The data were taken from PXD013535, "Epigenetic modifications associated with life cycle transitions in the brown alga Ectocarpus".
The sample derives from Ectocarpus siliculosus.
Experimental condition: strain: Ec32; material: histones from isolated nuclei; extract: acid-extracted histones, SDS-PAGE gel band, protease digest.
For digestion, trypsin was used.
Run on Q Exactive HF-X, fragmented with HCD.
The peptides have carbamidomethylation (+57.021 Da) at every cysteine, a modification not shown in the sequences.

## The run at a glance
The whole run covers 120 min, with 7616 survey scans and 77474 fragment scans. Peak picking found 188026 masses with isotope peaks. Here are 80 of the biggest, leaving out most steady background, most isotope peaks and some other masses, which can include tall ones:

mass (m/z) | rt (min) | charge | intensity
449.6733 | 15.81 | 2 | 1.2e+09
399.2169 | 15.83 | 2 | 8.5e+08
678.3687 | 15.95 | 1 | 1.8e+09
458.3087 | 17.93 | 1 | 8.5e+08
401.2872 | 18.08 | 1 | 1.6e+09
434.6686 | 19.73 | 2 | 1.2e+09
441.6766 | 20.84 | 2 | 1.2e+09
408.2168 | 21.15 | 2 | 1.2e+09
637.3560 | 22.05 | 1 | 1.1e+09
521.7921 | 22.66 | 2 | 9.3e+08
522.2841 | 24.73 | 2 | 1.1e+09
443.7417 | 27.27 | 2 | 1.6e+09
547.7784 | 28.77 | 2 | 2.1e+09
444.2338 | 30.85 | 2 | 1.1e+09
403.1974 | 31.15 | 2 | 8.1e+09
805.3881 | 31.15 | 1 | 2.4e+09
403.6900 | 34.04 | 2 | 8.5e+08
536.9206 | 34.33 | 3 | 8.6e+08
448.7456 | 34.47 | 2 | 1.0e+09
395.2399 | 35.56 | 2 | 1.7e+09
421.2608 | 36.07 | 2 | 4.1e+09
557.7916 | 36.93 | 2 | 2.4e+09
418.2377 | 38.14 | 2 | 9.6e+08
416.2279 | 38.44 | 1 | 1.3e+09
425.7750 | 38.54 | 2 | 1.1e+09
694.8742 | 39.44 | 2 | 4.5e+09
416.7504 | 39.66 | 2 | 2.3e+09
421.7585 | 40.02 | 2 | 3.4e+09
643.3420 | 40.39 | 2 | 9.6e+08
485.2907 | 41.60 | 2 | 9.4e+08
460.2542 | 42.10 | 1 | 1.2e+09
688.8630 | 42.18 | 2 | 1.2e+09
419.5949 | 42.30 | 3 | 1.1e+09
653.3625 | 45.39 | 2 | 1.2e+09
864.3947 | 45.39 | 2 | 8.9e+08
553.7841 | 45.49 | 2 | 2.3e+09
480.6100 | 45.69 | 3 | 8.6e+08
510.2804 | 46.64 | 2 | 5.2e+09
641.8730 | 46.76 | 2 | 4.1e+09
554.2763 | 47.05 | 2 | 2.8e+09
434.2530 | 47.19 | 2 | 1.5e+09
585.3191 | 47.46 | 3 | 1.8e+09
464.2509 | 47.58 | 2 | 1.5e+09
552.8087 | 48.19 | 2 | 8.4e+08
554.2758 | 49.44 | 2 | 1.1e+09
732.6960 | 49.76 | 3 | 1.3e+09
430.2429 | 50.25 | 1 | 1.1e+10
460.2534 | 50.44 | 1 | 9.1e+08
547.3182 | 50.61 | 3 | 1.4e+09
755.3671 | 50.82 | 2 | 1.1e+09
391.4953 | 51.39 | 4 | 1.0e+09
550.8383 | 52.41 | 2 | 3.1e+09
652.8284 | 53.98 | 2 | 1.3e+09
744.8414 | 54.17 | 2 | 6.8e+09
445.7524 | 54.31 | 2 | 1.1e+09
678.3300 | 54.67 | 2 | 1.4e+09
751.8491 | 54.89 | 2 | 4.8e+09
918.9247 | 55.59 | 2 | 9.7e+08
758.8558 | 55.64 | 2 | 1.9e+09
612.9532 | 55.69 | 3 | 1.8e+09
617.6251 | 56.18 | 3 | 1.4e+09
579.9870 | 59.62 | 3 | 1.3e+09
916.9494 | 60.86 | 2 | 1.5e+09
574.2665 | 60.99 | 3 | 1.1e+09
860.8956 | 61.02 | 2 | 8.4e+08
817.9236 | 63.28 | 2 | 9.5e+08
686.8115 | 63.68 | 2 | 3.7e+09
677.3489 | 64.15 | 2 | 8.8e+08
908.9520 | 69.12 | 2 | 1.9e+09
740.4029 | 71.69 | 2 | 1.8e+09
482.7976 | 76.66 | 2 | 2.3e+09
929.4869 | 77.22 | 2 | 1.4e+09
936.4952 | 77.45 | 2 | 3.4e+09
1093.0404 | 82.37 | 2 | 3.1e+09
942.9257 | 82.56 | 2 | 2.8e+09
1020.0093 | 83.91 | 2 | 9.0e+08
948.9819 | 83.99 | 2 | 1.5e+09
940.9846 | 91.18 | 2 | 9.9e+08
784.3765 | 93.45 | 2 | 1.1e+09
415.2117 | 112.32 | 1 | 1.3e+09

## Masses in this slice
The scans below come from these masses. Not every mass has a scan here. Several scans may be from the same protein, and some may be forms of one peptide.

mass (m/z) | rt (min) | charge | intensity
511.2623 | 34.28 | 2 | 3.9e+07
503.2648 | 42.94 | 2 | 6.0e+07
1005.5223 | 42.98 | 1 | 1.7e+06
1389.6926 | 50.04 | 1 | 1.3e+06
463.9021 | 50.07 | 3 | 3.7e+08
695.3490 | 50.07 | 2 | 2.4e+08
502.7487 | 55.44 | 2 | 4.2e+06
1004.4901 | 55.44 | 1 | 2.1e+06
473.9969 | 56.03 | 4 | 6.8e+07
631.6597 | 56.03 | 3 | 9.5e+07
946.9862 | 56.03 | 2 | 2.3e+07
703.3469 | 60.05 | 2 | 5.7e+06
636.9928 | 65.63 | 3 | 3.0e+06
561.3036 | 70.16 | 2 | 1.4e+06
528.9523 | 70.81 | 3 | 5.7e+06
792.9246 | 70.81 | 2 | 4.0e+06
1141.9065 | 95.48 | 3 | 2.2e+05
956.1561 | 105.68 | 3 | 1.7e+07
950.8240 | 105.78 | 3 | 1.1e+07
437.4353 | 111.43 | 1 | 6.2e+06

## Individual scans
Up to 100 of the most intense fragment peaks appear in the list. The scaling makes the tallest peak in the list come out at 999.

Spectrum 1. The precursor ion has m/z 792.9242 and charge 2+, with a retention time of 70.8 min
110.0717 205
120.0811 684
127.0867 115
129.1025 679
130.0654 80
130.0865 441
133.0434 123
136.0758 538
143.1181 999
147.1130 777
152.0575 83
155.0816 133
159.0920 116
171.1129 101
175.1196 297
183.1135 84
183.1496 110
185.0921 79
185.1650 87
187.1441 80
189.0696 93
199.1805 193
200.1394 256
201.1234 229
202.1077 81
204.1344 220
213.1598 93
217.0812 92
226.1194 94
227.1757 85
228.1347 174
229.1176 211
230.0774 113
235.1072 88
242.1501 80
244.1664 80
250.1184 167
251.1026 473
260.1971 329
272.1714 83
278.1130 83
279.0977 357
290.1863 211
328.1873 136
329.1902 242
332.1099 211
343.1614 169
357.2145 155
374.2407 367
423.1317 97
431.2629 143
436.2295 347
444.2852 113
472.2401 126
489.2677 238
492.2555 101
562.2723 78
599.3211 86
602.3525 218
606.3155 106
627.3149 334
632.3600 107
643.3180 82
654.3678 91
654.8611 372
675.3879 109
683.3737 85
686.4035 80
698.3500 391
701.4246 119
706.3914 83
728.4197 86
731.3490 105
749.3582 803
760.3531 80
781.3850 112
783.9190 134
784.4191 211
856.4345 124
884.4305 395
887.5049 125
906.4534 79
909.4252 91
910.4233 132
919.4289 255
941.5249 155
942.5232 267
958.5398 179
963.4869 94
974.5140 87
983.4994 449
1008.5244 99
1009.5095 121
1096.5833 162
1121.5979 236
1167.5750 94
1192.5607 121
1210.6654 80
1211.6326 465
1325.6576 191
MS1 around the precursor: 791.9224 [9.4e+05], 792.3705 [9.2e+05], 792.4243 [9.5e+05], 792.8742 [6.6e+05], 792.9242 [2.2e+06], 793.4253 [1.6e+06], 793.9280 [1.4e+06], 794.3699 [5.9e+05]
What each peak is: y1+ = 147.1130, y2+ = 260.1971, y3+ = 374.2407, y4+ = 489.2677, y5+ = 602.3525, y6+ = 701.4246, y7+ = 887.5049, y8+ = 958.5398, y9+ = 1121.5979, y10++ = 632.3600, b5+ = 627.3149, b6+ = 698.3500, b7+ = 884.4305, b8+ = 983.4994, b8++ = 492.2555, b9+ = 1096.5833, b10++ = 606.3155, b11+ = 1325.6576, y1-H2O+ = 129.1025, y1-NH3+ = 130.0865, y3-NH3+ = 357.2145, y4-NH3+ = 472.2401, a5+ = 599.3211, a7+ = 856.4345, p-H2O++ = 783.9190, p-NH3++ = 784.4191, internal-VLD = 328.1873, internal-LDN = 343.1614, immonium F = 120.0811, immonium Y = 136.0758, immonium W = 159.0920
Best hit: SSFK(+14.02)YAWVLDNLK [high, 90%]
From: Elongation factor 1-alpha (EEF1A2, D7FZS6)

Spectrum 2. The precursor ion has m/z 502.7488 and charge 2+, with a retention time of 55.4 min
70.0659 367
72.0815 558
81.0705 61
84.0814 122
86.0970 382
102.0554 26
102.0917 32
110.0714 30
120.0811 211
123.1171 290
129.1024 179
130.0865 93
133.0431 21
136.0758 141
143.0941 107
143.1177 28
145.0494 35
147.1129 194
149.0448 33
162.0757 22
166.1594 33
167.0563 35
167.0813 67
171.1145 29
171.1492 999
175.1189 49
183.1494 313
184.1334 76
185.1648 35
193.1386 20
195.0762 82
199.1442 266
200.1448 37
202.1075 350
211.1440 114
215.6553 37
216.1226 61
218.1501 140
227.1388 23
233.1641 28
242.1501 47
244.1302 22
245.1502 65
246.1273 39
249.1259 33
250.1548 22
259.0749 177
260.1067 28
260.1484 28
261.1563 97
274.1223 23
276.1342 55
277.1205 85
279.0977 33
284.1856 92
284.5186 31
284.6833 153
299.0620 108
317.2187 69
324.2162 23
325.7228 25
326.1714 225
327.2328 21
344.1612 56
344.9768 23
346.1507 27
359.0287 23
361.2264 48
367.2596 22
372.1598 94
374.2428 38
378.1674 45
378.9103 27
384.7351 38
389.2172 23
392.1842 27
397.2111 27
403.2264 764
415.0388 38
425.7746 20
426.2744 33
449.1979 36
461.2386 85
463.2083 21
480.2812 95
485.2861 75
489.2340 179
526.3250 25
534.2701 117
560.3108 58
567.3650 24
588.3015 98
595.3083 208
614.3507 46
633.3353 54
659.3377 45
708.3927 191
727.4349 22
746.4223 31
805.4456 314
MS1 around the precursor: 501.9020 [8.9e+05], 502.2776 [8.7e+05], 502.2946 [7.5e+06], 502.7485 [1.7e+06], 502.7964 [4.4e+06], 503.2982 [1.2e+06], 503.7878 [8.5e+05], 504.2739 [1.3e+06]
What each peak is: y1+ = 147.1129, y2+ = 261.1563, y3+ = 374.2428, y4+ = 534.2701, y5+ = 633.3353, y6+ = 746.4223, b2+ = 259.0749, b3+ = 372.1598, y1-H2O+ = 129.1024, y1-NH3+ = 130.0865, y2-NH3+ = 244.1302, b2-CH4SO+ = 195.0762, a3+ = 344.1612, immonium V = 72.0815, immonium K-NH3 = 84.0814, immonium L/I = 86.0970, immonium C(cam) = 133.0431
Best hit: (-17.03)-QM(+15.99)IVCINK [very high, 99%]
From: Elongation factor 1-alpha (EEF1A2, D7FZS6)
Another precursor seems to contribute: VVPLDYVAK [z=2] - b2+ = 199.1442, y2+ = 218.1501, y3+ = 317.2187, y4+ = 480.2812, y5+ = 595.3083, y6+ = 708.3927, y7+ = 805.4456

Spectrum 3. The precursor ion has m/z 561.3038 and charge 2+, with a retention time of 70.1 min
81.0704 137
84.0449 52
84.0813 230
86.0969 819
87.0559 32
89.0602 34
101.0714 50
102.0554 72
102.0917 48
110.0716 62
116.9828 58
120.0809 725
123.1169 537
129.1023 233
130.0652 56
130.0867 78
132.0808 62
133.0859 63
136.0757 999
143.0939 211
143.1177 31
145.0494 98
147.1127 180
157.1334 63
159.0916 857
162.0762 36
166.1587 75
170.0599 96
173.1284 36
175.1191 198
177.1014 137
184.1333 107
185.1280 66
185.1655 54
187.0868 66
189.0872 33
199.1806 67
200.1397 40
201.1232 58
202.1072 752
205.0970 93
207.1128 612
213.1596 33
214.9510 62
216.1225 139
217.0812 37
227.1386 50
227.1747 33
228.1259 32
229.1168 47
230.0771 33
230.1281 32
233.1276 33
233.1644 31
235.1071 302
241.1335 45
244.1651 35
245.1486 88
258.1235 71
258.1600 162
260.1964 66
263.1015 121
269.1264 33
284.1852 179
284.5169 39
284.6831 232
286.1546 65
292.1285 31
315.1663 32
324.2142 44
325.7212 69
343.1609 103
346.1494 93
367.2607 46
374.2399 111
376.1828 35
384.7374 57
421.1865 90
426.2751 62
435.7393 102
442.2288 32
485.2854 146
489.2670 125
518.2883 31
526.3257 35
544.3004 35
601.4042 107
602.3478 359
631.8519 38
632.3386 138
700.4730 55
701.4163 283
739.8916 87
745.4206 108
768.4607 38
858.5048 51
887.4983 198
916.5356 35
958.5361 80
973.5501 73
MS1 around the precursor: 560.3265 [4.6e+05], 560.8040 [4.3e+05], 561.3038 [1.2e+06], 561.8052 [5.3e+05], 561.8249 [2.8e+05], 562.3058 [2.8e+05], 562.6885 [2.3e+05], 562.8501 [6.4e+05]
Against scan 1, this peptide measures about 463.24 Da lighter. Recurring here: scan 1's y1+, y2+, y3+, y4+, y5+, y6+, y7+ and y8+. Moved by the same mass: that scan's b6+ to 235.1071 (b2+ here), b7+ to 421.1865 (b3+ here).
What each peak is: y1+ = 147.1127, y2+ = 260.1964, y3+ = 374.2399, y4+ = 489.2670, y5+ = 602.3478, y6+ = 701.4163, y7+ = 887.4983, y8+ = 958.5361, b2+ = 235.1071, b3+ = 421.1865, y1-H2O+ = 129.1023, y1-NH3+ = 130.0867, y7-NH3++ = 435.7393, a2+ = 207.1128, internal-LDN = 343.1609, internal-VLDN = 442.2288, immonium K-NH3 = 84.0813, immonium L/I = 86.0969, immonium N = 87.0559, immonium Y = 136.0757, immonium W = 159.0916
Best hit: YAWVLDNLK [very high, 99%]
From: Elongation factor 1-alpha (EEF1A2, D7FZS6)

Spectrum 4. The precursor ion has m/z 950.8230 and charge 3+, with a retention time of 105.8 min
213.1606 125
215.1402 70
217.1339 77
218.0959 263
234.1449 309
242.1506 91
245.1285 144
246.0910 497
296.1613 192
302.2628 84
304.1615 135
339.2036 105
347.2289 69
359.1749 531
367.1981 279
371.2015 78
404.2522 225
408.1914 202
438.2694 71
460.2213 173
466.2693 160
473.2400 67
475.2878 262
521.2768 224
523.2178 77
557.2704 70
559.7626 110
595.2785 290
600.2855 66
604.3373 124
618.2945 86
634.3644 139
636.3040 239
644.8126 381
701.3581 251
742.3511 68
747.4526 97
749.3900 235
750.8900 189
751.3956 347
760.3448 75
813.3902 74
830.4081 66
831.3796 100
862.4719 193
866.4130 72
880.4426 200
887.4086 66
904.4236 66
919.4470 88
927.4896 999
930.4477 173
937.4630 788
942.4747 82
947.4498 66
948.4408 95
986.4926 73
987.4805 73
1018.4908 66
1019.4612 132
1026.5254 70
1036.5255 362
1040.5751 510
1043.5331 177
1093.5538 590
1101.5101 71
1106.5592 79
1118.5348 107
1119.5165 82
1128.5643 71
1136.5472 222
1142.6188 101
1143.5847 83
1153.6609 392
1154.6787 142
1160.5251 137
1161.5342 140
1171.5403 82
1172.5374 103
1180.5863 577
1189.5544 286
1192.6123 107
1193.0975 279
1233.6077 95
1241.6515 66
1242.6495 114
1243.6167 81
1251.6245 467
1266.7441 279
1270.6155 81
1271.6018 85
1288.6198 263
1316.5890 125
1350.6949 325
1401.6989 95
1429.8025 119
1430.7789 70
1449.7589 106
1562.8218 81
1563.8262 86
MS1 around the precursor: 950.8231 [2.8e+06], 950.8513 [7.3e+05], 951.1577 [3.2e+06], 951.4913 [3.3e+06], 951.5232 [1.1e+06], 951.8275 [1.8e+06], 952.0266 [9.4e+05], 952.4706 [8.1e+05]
What each peak is: y2+ = 234.1449, y3+ = 347.2289, y4+ = 404.2522, y5+ = 475.2878, y6+ = 604.3373, y7+ = 751.3956, y8+ = 880.4426, y9+ = 937.4630, y10+ = 1036.5255, y11+ = 1093.5538, y12+ = 1180.5863, y13+ = 1251.6245, y14+ = 1350.6949, y15+ = 1449.7589, b2+ = 246.0910, b3+ = 359.1749, b4+ = 460.2213, b6+ = 618.2945, b9+ = 904.4236, b12+ = 1189.5544, b13+ = 1288.6198, b14+ = 1401.6989, y7-H2O++ = 367.1981, y9-H2O+ = 919.4470, y13-H2O+ = 1233.6077, b6-H2O+ = 600.2855, b12-H2O+ = 1171.5403, b12-NH3+ = 1172.5374, b13-H2O+ = 1270.6155, b13-NH3+ = 1271.6018, a2+ = 218.0959, internal-VL = 213.1606, internal-IT = 215.1402, internal-AGI = 242.1506
Best hit: NMITGTSQADVAVLVVASGVGEFEAGISK [very high, 99%]
From: Elongation factor 1-alpha (EEF1A2, D7FZS6)

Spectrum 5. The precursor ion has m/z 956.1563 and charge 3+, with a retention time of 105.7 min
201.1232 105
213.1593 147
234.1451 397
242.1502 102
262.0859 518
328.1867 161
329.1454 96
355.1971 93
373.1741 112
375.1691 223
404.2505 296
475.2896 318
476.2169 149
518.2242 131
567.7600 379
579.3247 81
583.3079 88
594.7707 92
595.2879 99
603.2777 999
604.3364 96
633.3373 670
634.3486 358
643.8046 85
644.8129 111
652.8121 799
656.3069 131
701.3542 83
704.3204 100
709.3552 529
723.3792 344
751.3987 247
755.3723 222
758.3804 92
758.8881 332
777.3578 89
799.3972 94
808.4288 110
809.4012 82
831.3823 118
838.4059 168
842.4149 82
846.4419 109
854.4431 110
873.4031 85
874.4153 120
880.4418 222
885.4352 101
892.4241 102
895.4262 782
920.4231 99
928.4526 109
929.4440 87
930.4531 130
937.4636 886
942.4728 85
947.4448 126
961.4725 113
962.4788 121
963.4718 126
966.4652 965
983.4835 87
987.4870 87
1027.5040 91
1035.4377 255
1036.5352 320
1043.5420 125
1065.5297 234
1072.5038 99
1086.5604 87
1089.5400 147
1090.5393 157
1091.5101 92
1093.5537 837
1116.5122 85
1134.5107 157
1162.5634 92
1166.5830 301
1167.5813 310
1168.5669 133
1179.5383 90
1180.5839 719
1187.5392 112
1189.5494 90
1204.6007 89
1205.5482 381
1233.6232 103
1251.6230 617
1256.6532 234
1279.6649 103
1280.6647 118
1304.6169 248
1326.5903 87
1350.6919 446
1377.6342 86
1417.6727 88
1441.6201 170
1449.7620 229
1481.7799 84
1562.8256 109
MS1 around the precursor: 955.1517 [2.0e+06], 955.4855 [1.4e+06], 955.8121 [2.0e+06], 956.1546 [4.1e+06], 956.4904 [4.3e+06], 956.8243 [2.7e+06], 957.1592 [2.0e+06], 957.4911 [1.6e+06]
Relative to scan 4, this peptide measures about 16.00 Da heavier. Recurring here: scan 4's y8+, y9+, y10+, y11+, y12+, y13+, y14+ and y15+. Shifted by that mass: that scan's b2+ to 262.0859, b3+ to 375.1691, b4+ to 476.2169, b9+ to 920.4231, b12+ to 1205.5482.
What each peak is: y2+ = 234.1451, y4+ = 404.2505, y5+ = 475.2896, y6+ = 604.3364, y7+ = 751.3987, y8+ = 880.4418, y9+ = 937.4636, y10+ = 1036.5352, y11+ = 1093.5537, y12+ = 1180.5839, y13+ = 1251.6230, y14+ = 1350.6919, y15+ = 1449.7620, b2+ = 262.0859, b3+ = 375.1691, b4+ = 476.2169, b9+ = 920.4231, b10+ = 1035.4377, b11+ = 1134.5107, b12+ = 1205.5482, b13+ = 1304.6169, y13-H2O+ = 1233.6232, b12-H2O+ = 1187.5392, a9+ = 892.4241, internal-AGI = 242.1502
Best hit: NM(+15.99)ITGTSQADVAVLVVASGVGEFEAGISK [very high, 99%]
From: Elongation factor 1-alpha (EEF1A2, D7FZS6)
Another precursor seems to contribute: VDWPSAVVEGGSSGSGLLTVAGDGSYQLR [z=3] - y4+ = 579.3247, b6+ = 656.3069, y6+ = 723.3792, b7+ = 755.3723, y7+ = 838.4059, b8+ = 854.4431, y8+ = 895.4262, y9+ = 966.4652, b9+ = 983.4835, y10+ = 1065.5297, y11+ = 1166.5830, y12+ = 1279.6649

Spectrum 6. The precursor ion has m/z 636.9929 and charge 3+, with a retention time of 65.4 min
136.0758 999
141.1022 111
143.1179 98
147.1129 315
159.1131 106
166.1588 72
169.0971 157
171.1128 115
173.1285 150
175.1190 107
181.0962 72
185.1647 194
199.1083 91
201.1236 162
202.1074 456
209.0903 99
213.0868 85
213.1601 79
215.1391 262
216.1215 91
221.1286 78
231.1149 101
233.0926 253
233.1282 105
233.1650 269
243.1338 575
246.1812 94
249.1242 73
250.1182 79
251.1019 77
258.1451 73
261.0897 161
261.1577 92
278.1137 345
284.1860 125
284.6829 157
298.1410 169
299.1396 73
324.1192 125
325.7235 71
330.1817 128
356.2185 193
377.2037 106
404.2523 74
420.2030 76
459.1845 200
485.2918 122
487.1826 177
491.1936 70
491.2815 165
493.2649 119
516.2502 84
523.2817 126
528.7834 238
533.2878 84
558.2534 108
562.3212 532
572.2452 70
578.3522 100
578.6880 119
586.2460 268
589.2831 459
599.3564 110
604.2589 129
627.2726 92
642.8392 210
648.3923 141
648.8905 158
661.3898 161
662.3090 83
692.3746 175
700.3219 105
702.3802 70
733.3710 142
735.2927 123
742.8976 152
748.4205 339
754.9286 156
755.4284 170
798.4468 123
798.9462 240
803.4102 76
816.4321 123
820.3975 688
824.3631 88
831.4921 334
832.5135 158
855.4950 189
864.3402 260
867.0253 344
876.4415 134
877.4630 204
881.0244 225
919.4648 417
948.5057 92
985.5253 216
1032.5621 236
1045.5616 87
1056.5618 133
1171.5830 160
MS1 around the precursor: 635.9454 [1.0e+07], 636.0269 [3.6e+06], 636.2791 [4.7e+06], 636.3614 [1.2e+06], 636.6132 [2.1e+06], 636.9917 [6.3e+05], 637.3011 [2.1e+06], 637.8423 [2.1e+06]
What each peak is: y1+ = 147.1129, y8+ = 985.5253, y8++ = 493.2649, y9+ = 1056.5618, y9++ = 528.7834, y10+ = 1171.5830, y11++ = 642.8392, y12++ = 692.3746, y13++ = 742.8976, y14++ = 816.4321, b2+ = 278.1137, b2-NH3+ = 261.0897, a2+ = 250.1182, immonium Y = 136.0758
Best hit: YNFTVIDAP(+15.99)GHRDFIK [low, 60%]; alternatively YNFTVIDAPGH(+15.99)RDFIK [very low, 10%]
Localization is not certain.
From: Elongation factor 1-alpha (EEF1A2, D7FZS6), if the peptide is right

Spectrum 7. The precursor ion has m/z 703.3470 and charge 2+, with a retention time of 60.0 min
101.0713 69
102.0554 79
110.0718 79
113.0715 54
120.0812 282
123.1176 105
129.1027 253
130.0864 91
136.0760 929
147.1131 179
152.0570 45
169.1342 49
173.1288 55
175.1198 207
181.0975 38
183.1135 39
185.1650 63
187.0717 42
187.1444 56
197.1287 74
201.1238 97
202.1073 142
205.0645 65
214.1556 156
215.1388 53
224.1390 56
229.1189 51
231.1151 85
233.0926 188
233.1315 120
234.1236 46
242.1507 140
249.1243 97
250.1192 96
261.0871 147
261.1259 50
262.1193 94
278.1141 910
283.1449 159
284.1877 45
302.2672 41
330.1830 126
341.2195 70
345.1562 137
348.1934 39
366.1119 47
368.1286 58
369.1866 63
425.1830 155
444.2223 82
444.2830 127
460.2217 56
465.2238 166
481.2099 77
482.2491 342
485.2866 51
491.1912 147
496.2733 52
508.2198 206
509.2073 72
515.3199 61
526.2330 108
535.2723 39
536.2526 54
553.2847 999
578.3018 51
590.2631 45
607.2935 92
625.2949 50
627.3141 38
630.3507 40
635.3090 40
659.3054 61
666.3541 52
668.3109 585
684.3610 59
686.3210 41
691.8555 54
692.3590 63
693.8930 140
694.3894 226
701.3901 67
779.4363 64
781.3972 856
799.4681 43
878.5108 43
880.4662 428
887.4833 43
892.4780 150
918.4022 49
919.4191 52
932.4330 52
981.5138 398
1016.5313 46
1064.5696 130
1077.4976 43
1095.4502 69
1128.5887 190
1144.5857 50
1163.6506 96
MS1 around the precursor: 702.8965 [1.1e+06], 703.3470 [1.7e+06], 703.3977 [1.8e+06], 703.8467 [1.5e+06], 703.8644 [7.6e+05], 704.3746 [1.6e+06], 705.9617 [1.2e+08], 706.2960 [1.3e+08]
What each peak is: y1+ = 175.1198, y4+ = 482.2491, y5+ = 553.2847, y6+ = 668.3109, y7+ = 781.3972, y8+ = 880.4662, y9+ = 981.5138, y10+ = 1128.5887, b2+ = 278.1141, b3+ = 425.1830, b4+ = 526.2330, b5+ = 625.2949, y4-NH3+ = 465.2238, y5-NH3+ = 536.2526, b2-NH3+ = 261.0871, b4-H2O+ = 508.2198, b4-NH3+ = 509.2073, b5-H2O+ = 607.2935, b10-NH3+ = 1077.4976, a2+ = 250.1192, internal-TV-CO = 173.1288, internal-TV-H2O = 183.1135, internal-DA = 187.0717, internal-TV = 201.1238, internal-ID = 229.1189, internal-FT-H2O = 231.1151, internal-NF-CO = 234.1236, internal-FT = 249.1243, internal-NF = 262.1193, internal-FTV-H2O = 330.1830, internal-FTV = 348.1934, immonium H = 110.0718, immonium F = 120.0812, immonium Y = 136.0760
Best hit: YNFTVIDAP(+15.99)GHR [moderate, 65%]; alternatively YNFTVIDAPGH(+15.99)R [very low, 10%]
Localization is not certain.
From: Elongation factor 1-alpha (EEF1A2, D7FZS6), if the peptide is right

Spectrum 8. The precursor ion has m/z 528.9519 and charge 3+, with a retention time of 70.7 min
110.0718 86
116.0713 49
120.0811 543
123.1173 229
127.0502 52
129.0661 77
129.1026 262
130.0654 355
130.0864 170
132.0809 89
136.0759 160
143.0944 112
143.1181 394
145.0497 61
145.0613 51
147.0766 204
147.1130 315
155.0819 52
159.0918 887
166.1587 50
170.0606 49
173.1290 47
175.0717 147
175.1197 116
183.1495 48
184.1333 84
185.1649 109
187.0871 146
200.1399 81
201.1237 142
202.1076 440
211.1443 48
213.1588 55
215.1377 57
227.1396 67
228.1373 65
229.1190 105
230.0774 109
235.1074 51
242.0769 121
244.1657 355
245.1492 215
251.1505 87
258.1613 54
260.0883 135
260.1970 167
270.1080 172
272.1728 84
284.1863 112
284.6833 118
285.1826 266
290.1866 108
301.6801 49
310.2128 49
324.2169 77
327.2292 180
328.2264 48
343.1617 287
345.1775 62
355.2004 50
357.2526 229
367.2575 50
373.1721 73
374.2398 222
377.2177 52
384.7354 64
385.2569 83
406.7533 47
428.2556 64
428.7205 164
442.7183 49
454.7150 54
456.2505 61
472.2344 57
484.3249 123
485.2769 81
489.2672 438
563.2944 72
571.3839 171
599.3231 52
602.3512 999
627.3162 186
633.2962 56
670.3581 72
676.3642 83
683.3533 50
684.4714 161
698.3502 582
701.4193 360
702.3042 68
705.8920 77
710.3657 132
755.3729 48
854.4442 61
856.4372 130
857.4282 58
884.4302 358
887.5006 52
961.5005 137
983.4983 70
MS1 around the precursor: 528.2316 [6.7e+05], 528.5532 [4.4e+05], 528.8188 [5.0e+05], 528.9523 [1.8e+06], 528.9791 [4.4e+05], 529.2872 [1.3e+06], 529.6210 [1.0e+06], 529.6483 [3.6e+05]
The same neutral mass as scan 1, at another charge and at about the same time. Recurring here: that scan's b8+, y1+, y2+, y3+, y4+, y5+, y6+ and y7+.
What each peak is: y1+ = 147.1130, y2+ = 260.1970, y3+ = 374.2398, y4+ = 489.2672, y5+ = 602.3512, y5++ = 301.6801, y6+ = 701.4193, y7+ = 887.5006, y11++ = 705.8920, b2+ = 175.0717, b5+ = 627.3162, b6+ = 698.3502, b7+ = 884.4302, b7++ = 442.7183, b8+ = 983.4983, y1-H2O+ = 129.1026, y1-NH3+ = 130.0864, a2+ = 147.0766, a5+ = 599.3231, a6+ = 670.3581, a7+ = 856.4372, internal-VL-CO = 185.1649, internal-LD-CO = 201.1237, internal-VL = 213.1588, internal-LD = 229.1190, internal-DN = 230.0774, internal-SF = 235.1074, internal-FK(+14.02) = 290.1866, internal-LDN = 343.1617, internal-SFK(+14.02) = 377.2177, internal-K(+14.02)YAW = 563.2944, immonium F = 120.0811, immonium Y = 136.0759, immonium W = 159.0918
Best hit: SSFK(+14.02)YAWVLDNLK [high, 85%]
From: Elongation factor 1-alpha (EEF1A2, D7FZS6)

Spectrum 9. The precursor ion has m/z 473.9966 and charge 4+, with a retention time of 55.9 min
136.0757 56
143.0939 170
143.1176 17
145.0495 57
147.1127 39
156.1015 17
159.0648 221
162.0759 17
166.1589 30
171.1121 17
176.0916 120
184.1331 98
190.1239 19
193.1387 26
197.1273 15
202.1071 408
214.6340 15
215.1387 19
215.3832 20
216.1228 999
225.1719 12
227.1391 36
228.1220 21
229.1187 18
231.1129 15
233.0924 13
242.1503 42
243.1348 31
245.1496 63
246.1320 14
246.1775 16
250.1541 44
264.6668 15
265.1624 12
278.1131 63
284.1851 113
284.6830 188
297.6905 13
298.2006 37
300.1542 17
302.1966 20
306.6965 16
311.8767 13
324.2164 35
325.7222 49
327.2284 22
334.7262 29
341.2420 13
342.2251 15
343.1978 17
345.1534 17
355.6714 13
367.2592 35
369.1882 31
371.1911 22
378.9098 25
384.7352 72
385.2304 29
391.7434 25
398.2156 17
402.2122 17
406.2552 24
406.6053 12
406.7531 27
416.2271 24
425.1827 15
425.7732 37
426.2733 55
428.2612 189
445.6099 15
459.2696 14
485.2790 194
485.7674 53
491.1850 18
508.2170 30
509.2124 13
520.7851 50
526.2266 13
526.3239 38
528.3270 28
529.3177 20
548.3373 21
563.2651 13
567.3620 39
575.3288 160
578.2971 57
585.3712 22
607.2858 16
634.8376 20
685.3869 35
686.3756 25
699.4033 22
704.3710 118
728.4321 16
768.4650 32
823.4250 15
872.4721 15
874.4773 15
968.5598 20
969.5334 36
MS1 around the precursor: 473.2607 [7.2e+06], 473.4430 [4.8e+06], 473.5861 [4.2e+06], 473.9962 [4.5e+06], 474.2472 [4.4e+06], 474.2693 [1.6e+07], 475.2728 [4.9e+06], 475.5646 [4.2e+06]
What each peak is: y1+ = 147.1127, y7+ = 872.4721, y8+ = 969.5334, y9++ = 520.7851, y10++ = 578.2971, y11++ = 634.8376, b2+ = 278.1131, b3+ = 425.1827, b4+ = 526.2266, b4-H2O+ = 508.2170, b5-H2O+ = 607.2858, immonium Y = 136.0757
Best hit: YNFTVIDAPGHRDFIK [high, 90%]
From: Elongation factor 1-alpha (EEF1A2, D7FZS6)

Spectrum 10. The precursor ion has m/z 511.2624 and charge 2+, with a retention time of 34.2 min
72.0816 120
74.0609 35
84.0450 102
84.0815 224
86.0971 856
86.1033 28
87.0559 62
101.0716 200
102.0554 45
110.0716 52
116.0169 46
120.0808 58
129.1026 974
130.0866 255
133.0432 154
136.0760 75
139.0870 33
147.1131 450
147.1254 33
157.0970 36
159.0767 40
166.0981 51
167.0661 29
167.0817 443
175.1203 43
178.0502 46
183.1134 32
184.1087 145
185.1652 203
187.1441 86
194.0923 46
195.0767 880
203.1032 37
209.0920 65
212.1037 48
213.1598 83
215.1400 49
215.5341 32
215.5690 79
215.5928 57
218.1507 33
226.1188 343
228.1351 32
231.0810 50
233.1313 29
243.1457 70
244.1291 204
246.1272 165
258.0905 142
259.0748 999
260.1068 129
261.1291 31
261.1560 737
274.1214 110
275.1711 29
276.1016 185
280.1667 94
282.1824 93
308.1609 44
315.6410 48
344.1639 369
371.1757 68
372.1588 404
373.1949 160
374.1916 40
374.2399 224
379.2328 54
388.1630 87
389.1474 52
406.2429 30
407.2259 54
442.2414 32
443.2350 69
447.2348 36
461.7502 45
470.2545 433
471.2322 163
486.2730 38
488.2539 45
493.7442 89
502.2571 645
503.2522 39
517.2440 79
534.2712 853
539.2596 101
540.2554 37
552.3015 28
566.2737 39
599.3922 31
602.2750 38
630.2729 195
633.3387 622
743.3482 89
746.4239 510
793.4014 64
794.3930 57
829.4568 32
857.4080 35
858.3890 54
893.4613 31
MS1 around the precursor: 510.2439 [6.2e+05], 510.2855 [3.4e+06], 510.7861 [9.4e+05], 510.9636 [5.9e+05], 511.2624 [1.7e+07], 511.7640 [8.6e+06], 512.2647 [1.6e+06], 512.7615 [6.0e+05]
Against scan 2, this peptide measures about 17.03 Da heavier. Recurring here: scan 2's y1+, y2+, y3+, y4+, y5+ and y6+. Moved by the same mass: that scan's b2+ to 276.1016.
What each peak is: y1+ = 147.1131, y2+ = 261.1560, y3+ = 374.2399, y4+ = 534.2712, y5+ = 633.3387, y6+ = 746.4239, y7+ = 893.4613, y7++ = 447.2348, b2+ = 276.1016, b4+ = 488.2539, y1-H2O+ = 129.1026, y1-NH3+ = 130.0866, y2-H2O+ = 243.1457, y2-NH3+ = 244.1291, y4-NH3+ = 517.2440, y7-CH4SO+ = 829.4568, b2-CH4SO+ = 212.1037, b2-H2O+ = 258.0905, b2-NH3+ = 259.0748, b3-H2O+ = 371.1757, b3-NH3+ = 372.1588, b4-NH3+ = 471.2322, b5-H2O+ = 630.2729, b7-H2O+ = 857.4080, b7-NH3+ = 858.3890, a1+ = 101.0716, p-H2O++ = 502.2571, internal-IV-CO = 185.1652, internal-IV = 213.1598, internal-IN = 228.1351, internal-M(+15.99)I-CO = 233.1313, internal-CI-CO = 246.1272, internal-VC = 260.1068, internal-M(+15.99)I = 261.1291, internal-CI = 274.1214, internal-CIN = 388.1630, internal-IVCI = 486.2730, immonium V = 72.0816, immonium Q-NH3 = 84.0450, immonium K-NH3 = 84.0815, immonium L/I = 86.0971, immonium N = 87.0559, immonium C(cam) = 133.0432
Best hit: QM(+15.99)IVCINK [very high, 99%]
From: Elongation factor 1-alpha (EEF1A2, D7FZS6)

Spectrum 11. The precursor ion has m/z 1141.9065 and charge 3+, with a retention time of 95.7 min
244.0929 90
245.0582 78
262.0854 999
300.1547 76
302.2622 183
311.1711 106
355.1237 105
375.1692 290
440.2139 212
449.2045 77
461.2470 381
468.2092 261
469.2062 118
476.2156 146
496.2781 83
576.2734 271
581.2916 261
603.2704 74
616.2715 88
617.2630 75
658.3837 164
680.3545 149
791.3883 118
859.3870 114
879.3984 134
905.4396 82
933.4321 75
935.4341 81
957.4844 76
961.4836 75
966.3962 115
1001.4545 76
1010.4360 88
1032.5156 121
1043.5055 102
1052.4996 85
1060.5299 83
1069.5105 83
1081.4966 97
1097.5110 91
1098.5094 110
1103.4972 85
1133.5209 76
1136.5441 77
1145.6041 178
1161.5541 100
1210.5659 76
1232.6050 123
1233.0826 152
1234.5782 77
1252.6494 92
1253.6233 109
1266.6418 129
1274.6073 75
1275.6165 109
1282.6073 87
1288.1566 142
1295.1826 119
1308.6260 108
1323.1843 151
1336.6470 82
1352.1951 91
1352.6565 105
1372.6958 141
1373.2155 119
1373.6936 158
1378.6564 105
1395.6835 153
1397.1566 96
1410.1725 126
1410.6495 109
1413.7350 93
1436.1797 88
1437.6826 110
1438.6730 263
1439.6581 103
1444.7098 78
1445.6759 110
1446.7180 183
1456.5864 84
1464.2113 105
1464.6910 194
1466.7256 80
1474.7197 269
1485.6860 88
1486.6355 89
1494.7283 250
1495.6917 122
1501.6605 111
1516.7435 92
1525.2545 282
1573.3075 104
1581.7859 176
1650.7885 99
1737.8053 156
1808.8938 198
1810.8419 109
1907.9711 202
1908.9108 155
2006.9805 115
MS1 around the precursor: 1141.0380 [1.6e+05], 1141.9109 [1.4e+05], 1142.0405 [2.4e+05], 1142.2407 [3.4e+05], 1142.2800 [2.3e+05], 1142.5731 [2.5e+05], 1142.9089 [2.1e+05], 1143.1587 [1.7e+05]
Compared with scan 5, this peptide measures about 557.25 Da heavier. Recurring here: that scan's b2+, b3+ and b4+. Shifted by that mass: scan 5's y2+ to 791.3883 (y7+ here), y8+ to 1437.6826 (y13+ here), y9+ to 1494.7283 (y14+ here), y11+ to 1650.7885 (y16+ here), y13+ to 1808.8938 (y18+ here).
What each peak is: y4+ = 461.2470, y5+ = 576.2734, y7+ = 791.3883, y11++ = 581.2916, y13+ = 1437.6826, y14+ = 1494.7283, y16+ = 1650.7885, y18+ = 1808.8938, y19+ = 1907.9711, y20+ = 2006.9805, y23++ = 1145.6041, y25++ = 1252.6494, y26++ = 1288.1566, y27++ = 1352.1951, y31++ = 1525.2545, y32++ = 1581.7859, b2+ = 262.0854, b3+ = 375.1692, b4+ = 476.2156, b15+ = 1516.7435, y32-NH3++ = 1573.3075, b2-NH3+ = 245.0582, b3-CH4SO+ = 311.1711, b6-H2O+ = 616.2715, b6-NH3+ = 617.2630
Best hit: NM(+15.99)ITGTSQADVAVLVVASGVGEFEAGISKN(+0.98)GQTR [very high, 98%]
From: Elongation factor 1-alpha (EEF1A2, D7FZS6)

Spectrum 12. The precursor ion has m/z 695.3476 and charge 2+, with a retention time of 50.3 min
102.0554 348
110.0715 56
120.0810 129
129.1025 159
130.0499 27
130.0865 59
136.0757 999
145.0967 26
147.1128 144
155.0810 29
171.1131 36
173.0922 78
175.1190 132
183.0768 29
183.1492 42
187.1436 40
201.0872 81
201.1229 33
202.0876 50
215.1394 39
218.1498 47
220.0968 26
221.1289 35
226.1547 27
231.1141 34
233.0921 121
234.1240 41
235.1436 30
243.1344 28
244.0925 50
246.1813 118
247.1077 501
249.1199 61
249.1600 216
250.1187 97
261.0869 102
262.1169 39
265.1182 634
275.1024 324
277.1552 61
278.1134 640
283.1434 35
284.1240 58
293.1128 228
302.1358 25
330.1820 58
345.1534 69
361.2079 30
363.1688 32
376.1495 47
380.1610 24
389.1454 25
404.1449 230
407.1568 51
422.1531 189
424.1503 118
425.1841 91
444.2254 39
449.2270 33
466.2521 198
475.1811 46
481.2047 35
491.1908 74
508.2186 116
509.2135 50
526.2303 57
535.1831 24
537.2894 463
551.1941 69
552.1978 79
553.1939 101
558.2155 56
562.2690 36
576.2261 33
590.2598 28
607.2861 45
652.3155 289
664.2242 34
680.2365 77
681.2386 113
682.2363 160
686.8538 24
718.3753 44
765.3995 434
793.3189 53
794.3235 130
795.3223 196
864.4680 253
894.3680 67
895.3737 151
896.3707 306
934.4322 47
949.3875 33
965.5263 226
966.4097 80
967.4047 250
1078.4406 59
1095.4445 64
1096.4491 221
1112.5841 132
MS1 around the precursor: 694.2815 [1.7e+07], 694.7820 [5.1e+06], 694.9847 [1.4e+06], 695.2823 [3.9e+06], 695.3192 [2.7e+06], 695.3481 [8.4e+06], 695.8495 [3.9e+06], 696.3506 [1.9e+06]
Relative to scan 9, this peptide measures about 503.28 Da lighter. Recurring here: scan 9's b2+, b3+ and b4+. Moved by the same mass: that scan's y8+ to 466.2521 (y4+ here).
What each peak is: y1+ = 175.1190, y4+ = 466.2521, y5+ = 537.2894, y6+ = 652.3155, y7+ = 765.3995, y8+ = 864.4680, y10+ = 1112.5841, b2+ = 278.1134, b3+ = 425.1841, b4+ = 526.2303, y4-NH3+ = 449.2270, b2-NH3+ = 261.0869, b4-H2O+ = 508.2186, b5-H2O+ = 607.2861, a2+ = 250.1187, internal-DAP = 284.1240, internal-NFT-H2O = 345.1534, internal-NFT = 363.1688, immonium H = 110.0715, immonium F = 120.0810, immonium Y = 136.0757
Best hit: YNFTVIDAPGHR [very high, 99%]
From: Elongation factor 1-alpha (EEF1A2, D7FZS6)

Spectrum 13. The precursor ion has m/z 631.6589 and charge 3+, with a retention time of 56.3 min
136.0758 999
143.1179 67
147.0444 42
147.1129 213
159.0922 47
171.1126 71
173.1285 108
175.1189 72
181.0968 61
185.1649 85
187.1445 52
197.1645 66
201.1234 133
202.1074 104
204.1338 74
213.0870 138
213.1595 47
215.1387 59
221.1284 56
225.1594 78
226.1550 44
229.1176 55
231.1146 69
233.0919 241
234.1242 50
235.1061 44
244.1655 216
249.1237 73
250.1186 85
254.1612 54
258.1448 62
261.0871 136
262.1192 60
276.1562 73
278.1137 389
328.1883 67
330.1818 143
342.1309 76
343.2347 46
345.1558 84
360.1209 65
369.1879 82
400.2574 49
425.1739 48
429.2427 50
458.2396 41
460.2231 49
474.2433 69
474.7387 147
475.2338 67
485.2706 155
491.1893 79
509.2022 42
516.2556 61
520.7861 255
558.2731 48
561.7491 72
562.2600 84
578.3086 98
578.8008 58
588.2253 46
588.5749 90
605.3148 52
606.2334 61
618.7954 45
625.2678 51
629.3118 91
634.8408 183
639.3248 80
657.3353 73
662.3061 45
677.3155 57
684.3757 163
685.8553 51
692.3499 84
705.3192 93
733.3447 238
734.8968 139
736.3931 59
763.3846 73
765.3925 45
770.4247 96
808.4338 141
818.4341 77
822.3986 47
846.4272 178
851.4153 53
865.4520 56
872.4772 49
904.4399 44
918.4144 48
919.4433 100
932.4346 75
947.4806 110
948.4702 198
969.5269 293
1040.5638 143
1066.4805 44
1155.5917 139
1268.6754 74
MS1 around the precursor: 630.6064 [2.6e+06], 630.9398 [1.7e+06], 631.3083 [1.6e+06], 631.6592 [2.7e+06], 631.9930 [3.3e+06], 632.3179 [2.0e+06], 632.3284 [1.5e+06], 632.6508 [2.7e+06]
Same neutral mass as scan 9, at another charge and at about the same time. Shared peaks include that scan's b2+, y1+, y7+, y8+, y9++ and y11++.
What each peak is: y1+ = 147.1129, y3++ = 204.1338, y7+ = 872.4772, y8+ = 969.5269, y8++ = 485.2706, y9+ = 1040.5638, y9++ = 520.7861, y10+ = 1155.5917, y11+ = 1268.6754, y11++ = 634.8408, y12++ = 684.3757, y13++ = 734.8968, y14++ = 808.4338, y15++ = 865.4520, b2+ = 278.1137, b2-NH3+ = 261.0871, b4-NH3+ = 509.2022, a2+ = 250.1186, internal-VID = 328.1883, immonium Y = 136.0758
Best hit: YNFTVIDAPGHRDFIK [very high, 99%]
From: Elongation factor 1-alpha (EEF1A2, D7FZS6)

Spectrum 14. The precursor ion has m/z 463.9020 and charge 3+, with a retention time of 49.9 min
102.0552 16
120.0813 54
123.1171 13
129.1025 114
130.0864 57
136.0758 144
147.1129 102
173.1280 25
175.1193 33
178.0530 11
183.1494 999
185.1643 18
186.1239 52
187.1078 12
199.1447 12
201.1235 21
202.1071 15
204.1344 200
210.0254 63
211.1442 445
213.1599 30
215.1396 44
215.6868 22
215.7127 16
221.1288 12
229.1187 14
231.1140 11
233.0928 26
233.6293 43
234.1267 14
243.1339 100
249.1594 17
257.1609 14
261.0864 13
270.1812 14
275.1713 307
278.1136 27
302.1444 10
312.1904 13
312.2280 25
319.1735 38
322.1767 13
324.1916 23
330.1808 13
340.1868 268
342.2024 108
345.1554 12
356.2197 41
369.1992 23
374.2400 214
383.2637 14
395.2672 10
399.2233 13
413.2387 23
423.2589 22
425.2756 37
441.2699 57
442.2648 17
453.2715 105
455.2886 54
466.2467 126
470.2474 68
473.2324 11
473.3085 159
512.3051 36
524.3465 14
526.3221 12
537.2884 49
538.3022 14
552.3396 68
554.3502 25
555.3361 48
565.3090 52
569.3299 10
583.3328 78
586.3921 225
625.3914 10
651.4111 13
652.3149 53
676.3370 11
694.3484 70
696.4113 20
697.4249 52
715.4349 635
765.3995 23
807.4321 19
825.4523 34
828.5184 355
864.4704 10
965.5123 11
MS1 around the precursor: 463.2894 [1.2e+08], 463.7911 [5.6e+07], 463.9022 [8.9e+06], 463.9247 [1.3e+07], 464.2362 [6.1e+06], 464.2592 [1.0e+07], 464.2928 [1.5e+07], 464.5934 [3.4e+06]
Same neutral mass as scan 12, at another charge and at about the same time. Recurring here: scan 12's b2+, y1+, y4+, y5+, y6+, y7+ and y8+.
What each peak is: y1+ = 175.1193, y3+ = 369.1992, y4+ = 466.2467, y4++ = 233.6293, y5+ = 537.2884, y6+ = 652.3149, y7+ = 765.3995, y8+ = 864.4704, y9+ = 965.5123, b2+ = 278.1136, b2-NH3+ = 261.0864, immonium F = 120.0813, immonium Y = 136.0758
Best hit: YNFTVIDAPGHR [high, 90%]
From: Elongation factor 1-alpha (EEF1A2, D7FZS6)

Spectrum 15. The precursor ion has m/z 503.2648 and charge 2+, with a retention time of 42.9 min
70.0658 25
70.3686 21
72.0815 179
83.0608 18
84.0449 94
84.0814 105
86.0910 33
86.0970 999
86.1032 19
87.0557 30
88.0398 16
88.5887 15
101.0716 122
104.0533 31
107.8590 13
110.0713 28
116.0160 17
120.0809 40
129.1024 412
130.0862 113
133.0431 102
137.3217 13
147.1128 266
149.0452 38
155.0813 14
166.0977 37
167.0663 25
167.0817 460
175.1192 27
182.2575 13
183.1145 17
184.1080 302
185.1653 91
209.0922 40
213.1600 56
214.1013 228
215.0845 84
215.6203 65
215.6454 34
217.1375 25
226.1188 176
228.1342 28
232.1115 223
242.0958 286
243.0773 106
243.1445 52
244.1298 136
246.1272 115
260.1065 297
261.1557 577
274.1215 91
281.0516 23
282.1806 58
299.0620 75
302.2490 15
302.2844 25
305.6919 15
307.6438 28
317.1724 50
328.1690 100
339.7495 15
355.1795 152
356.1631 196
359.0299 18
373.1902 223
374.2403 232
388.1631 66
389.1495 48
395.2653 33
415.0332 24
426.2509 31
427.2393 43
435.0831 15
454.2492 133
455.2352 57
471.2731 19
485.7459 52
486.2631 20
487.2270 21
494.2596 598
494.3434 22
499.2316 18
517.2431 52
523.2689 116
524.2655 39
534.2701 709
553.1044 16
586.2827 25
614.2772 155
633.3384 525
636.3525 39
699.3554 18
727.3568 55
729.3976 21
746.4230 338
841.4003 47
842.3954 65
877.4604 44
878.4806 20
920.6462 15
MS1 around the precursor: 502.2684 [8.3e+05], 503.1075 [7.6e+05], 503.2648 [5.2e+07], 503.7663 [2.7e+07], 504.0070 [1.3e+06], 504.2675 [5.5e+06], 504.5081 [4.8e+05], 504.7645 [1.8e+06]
Relative to scan 10, this peptide measures about 16.00 Da lighter. The peaks in common include scan 10's y1+, y2+, y3+, y4+, y5+ and y6+. Moved by the same mass: that scan's b2+ to 260.1065, y7+ to 877.4604.
What each peak is: y1+ = 147.1128, y2+ = 261.1557, y3+ = 374.2403, y4+ = 534.2701, y5+ = 633.3384, y5++ = 317.1724, y6+ = 746.4230, y7+ = 877.4604, b2+ = 260.1065, b3+ = 373.1902, y1-H2O+ = 129.1024, y1-NH3+ = 130.0862, y2-H2O+ = 243.1445, y2-NH3+ = 244.1298, y4-NH3+ = 517.2431, y6-NH3+ = 729.3976, b2-H2O+ = 242.0958, b2-NH3+ = 243.0773, b3-H2O+ = 355.1795, b3-NH3+ = 356.1631, b4-H2O+ = 454.2492, b4-NH3+ = 455.2352, b5-H2O+ = 614.2772, b6-H2O+ = 727.3568, b7-H2O+ = 841.4003, b7-NH3+ = 842.3954, a1+ = 101.0716, a2+ = 232.1115, p-H2O++ = 494.2596, internal-IV-CO = 185.1653, internal-IV = 213.1600, internal-IN = 228.1342, internal-CI-CO = 246.1272, internal-CI = 274.1215, internal-CIN = 388.1631, immonium V = 72.0815, immonium Q-NH3 = 84.0449, immonium K-NH3 = 84.0814, immonium L/I = 86.0970, immonium N = 87.0557, immonium M = 104.0533, immonium C(cam) = 133.0431
Best hit: QMIVCINK [very high, 99%]
From: Elongation factor 1-alpha (EEF1A2, D7FZS6)

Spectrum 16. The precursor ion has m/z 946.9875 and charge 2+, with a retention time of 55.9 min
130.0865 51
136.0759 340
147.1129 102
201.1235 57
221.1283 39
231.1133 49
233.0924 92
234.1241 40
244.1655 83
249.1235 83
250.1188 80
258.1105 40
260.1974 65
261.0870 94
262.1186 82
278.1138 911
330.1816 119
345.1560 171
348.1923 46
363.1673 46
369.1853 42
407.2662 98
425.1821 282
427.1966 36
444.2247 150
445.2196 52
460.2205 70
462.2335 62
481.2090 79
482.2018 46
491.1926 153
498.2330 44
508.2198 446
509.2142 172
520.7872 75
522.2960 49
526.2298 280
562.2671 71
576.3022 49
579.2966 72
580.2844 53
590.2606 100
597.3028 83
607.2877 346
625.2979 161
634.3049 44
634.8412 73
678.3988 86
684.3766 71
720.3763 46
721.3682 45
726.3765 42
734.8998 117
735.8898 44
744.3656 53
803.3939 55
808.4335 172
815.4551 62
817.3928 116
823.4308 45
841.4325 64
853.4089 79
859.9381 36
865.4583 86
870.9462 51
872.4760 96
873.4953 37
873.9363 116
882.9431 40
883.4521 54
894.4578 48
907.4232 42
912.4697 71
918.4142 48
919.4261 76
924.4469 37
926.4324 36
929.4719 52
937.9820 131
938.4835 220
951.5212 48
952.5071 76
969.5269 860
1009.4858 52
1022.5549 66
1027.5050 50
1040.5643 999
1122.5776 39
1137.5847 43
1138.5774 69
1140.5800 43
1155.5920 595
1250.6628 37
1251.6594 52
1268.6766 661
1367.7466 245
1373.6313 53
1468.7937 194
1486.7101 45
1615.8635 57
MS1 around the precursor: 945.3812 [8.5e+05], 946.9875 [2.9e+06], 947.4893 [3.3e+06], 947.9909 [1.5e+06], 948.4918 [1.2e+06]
Same neutral mass as scan 9, in a different charge state and at about the same time. The peaks in common include scan 9's b2+, b3+, b4+, y1+, y7+, y8+, y9++ and y11++.
What each peak is: y1+ = 147.1129, y2+ = 260.1974, y3+ = 407.2662, y4+ = 522.2960, y5+ = 678.3988, y6+ = 815.4551, y7+ = 872.4760, y8+ = 969.5269, y9+ = 1040.5643, y9++ = 520.7872, y10+ = 1155.5920, y11+ = 1268.6766, y11++ = 634.8412, y12+ = 1367.7466, y12++ = 684.3766, y13+ = 1468.7937, y13++ = 734.8998, y14+ = 1615.8635, y14++ = 808.4335, y15++ = 865.4583, b2+ = 278.1138, b3+ = 425.1821, b4+ = 526.2298, b5+ = 625.2979, b7+ = 853.4089, b8+ = 924.4469, b13+ = 1486.7101, b14++ = 817.3928, b15++ = 873.9363, y1-NH3+ = 130.0865, y8-H2O+ = 951.5212, y8-NH3+ = 952.5071, y9-H2O+ = 1022.5549, y10-H2O+ = 1137.5847, y11-H2O+ = 1250.6628, y11-NH3+ = 1251.6594, b2-NH3+ = 261.0870, b4-H2O+ = 508.2198, b5-H2O+ = 607.2877, b6-H2O+ = 720.3763, b8-NH3+ = 907.4232, a2+ = 250.1188, a4+ = 498.2330, a5+ = 597.3028, p-H2O++ = 937.9820, p-NH3++ = 938.4835, internal-TV = 201.1235, internal-FT-CO = 221.1283, internal-FT-H2O = 231.1133, internal-NF-CO = 234.1241, internal-FT = 249.1235, internal-NF = 262.1186, internal-FTV-H2O = 330.1816, internal-NFT-H2O = 345.1560, internal-FTV = 348.1923, internal-NFT = 363.1673, internal-NFTV = 462.2335, immonium Y = 136.0759
Best hit: YNFTVIDAPGHRDFIK [very high, 99%]
From: Elongation factor 1-alpha (EEF1A2, D7FZS6)

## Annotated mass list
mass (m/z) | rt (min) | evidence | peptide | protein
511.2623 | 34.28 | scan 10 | QM(+15.99)IVCINK | EEF1A2
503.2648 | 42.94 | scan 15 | QMIVCINK | EEF1A2
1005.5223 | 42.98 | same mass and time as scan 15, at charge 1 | QMIVCINK | EEF1A2
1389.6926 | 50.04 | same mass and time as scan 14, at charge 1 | YNFTVIDAPGHR | EEF1A2
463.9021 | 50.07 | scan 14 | YNFTVIDAPGHR | EEF1A2
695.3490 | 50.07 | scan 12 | YNFTVIDAPGHR | EEF1A2
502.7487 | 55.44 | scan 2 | (-17.03)-QM(+15.99)IVCINK | EEF1A2
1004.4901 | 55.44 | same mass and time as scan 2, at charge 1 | (-17.03)-QM(+15.99)IVCINK | EEF1A2
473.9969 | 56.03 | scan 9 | YNFTVIDAPGHRDFIK | EEF1A2
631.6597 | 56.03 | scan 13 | YNFTVIDAPGHRDFIK | EEF1A2
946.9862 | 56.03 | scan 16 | YNFTVIDAPGHRDFIK | EEF1A2
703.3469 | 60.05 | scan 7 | YNFTVIDAP(+15.99)GHR (uncertain) | EEF1A2, if the peptide is right
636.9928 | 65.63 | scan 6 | YNFTVIDAP(+15.99)GHRDFIK (uncertain) | EEF1A2, if the peptide is right
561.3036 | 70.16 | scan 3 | YAWVLDNLK | EEF1A2
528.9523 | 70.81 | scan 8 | SSFK(+14.02)YAWVLDNLK | EEF1A2
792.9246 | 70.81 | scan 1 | SSFK(+14.02)YAWVLDNLK | EEF1A2
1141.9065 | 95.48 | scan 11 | NM(+15.99)ITGTSQADVAVLVVASGVGEFEAGISKN(+0.98)GQTR | EEF1A2
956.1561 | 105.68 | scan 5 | NM(+15.99)ITGTSQADVAVLVVASGVGEFEAGISK | EEF1A2
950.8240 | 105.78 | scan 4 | NMITGTSQADVAVLVVASGVGEFEAGISK | EEF1A2
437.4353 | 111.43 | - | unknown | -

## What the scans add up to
- Scans 1, 2, 3, 4, 5, 8, 9, 10, 11, 12, 13, 14, 15 and 16: 7 peptides of Elongation factor 1-alpha (EEF1A2, D7FZS6). These scans cover residues 52-64, 85-134 and 147-154 of its 440 residues. Scans 6 and 7 may belong here too.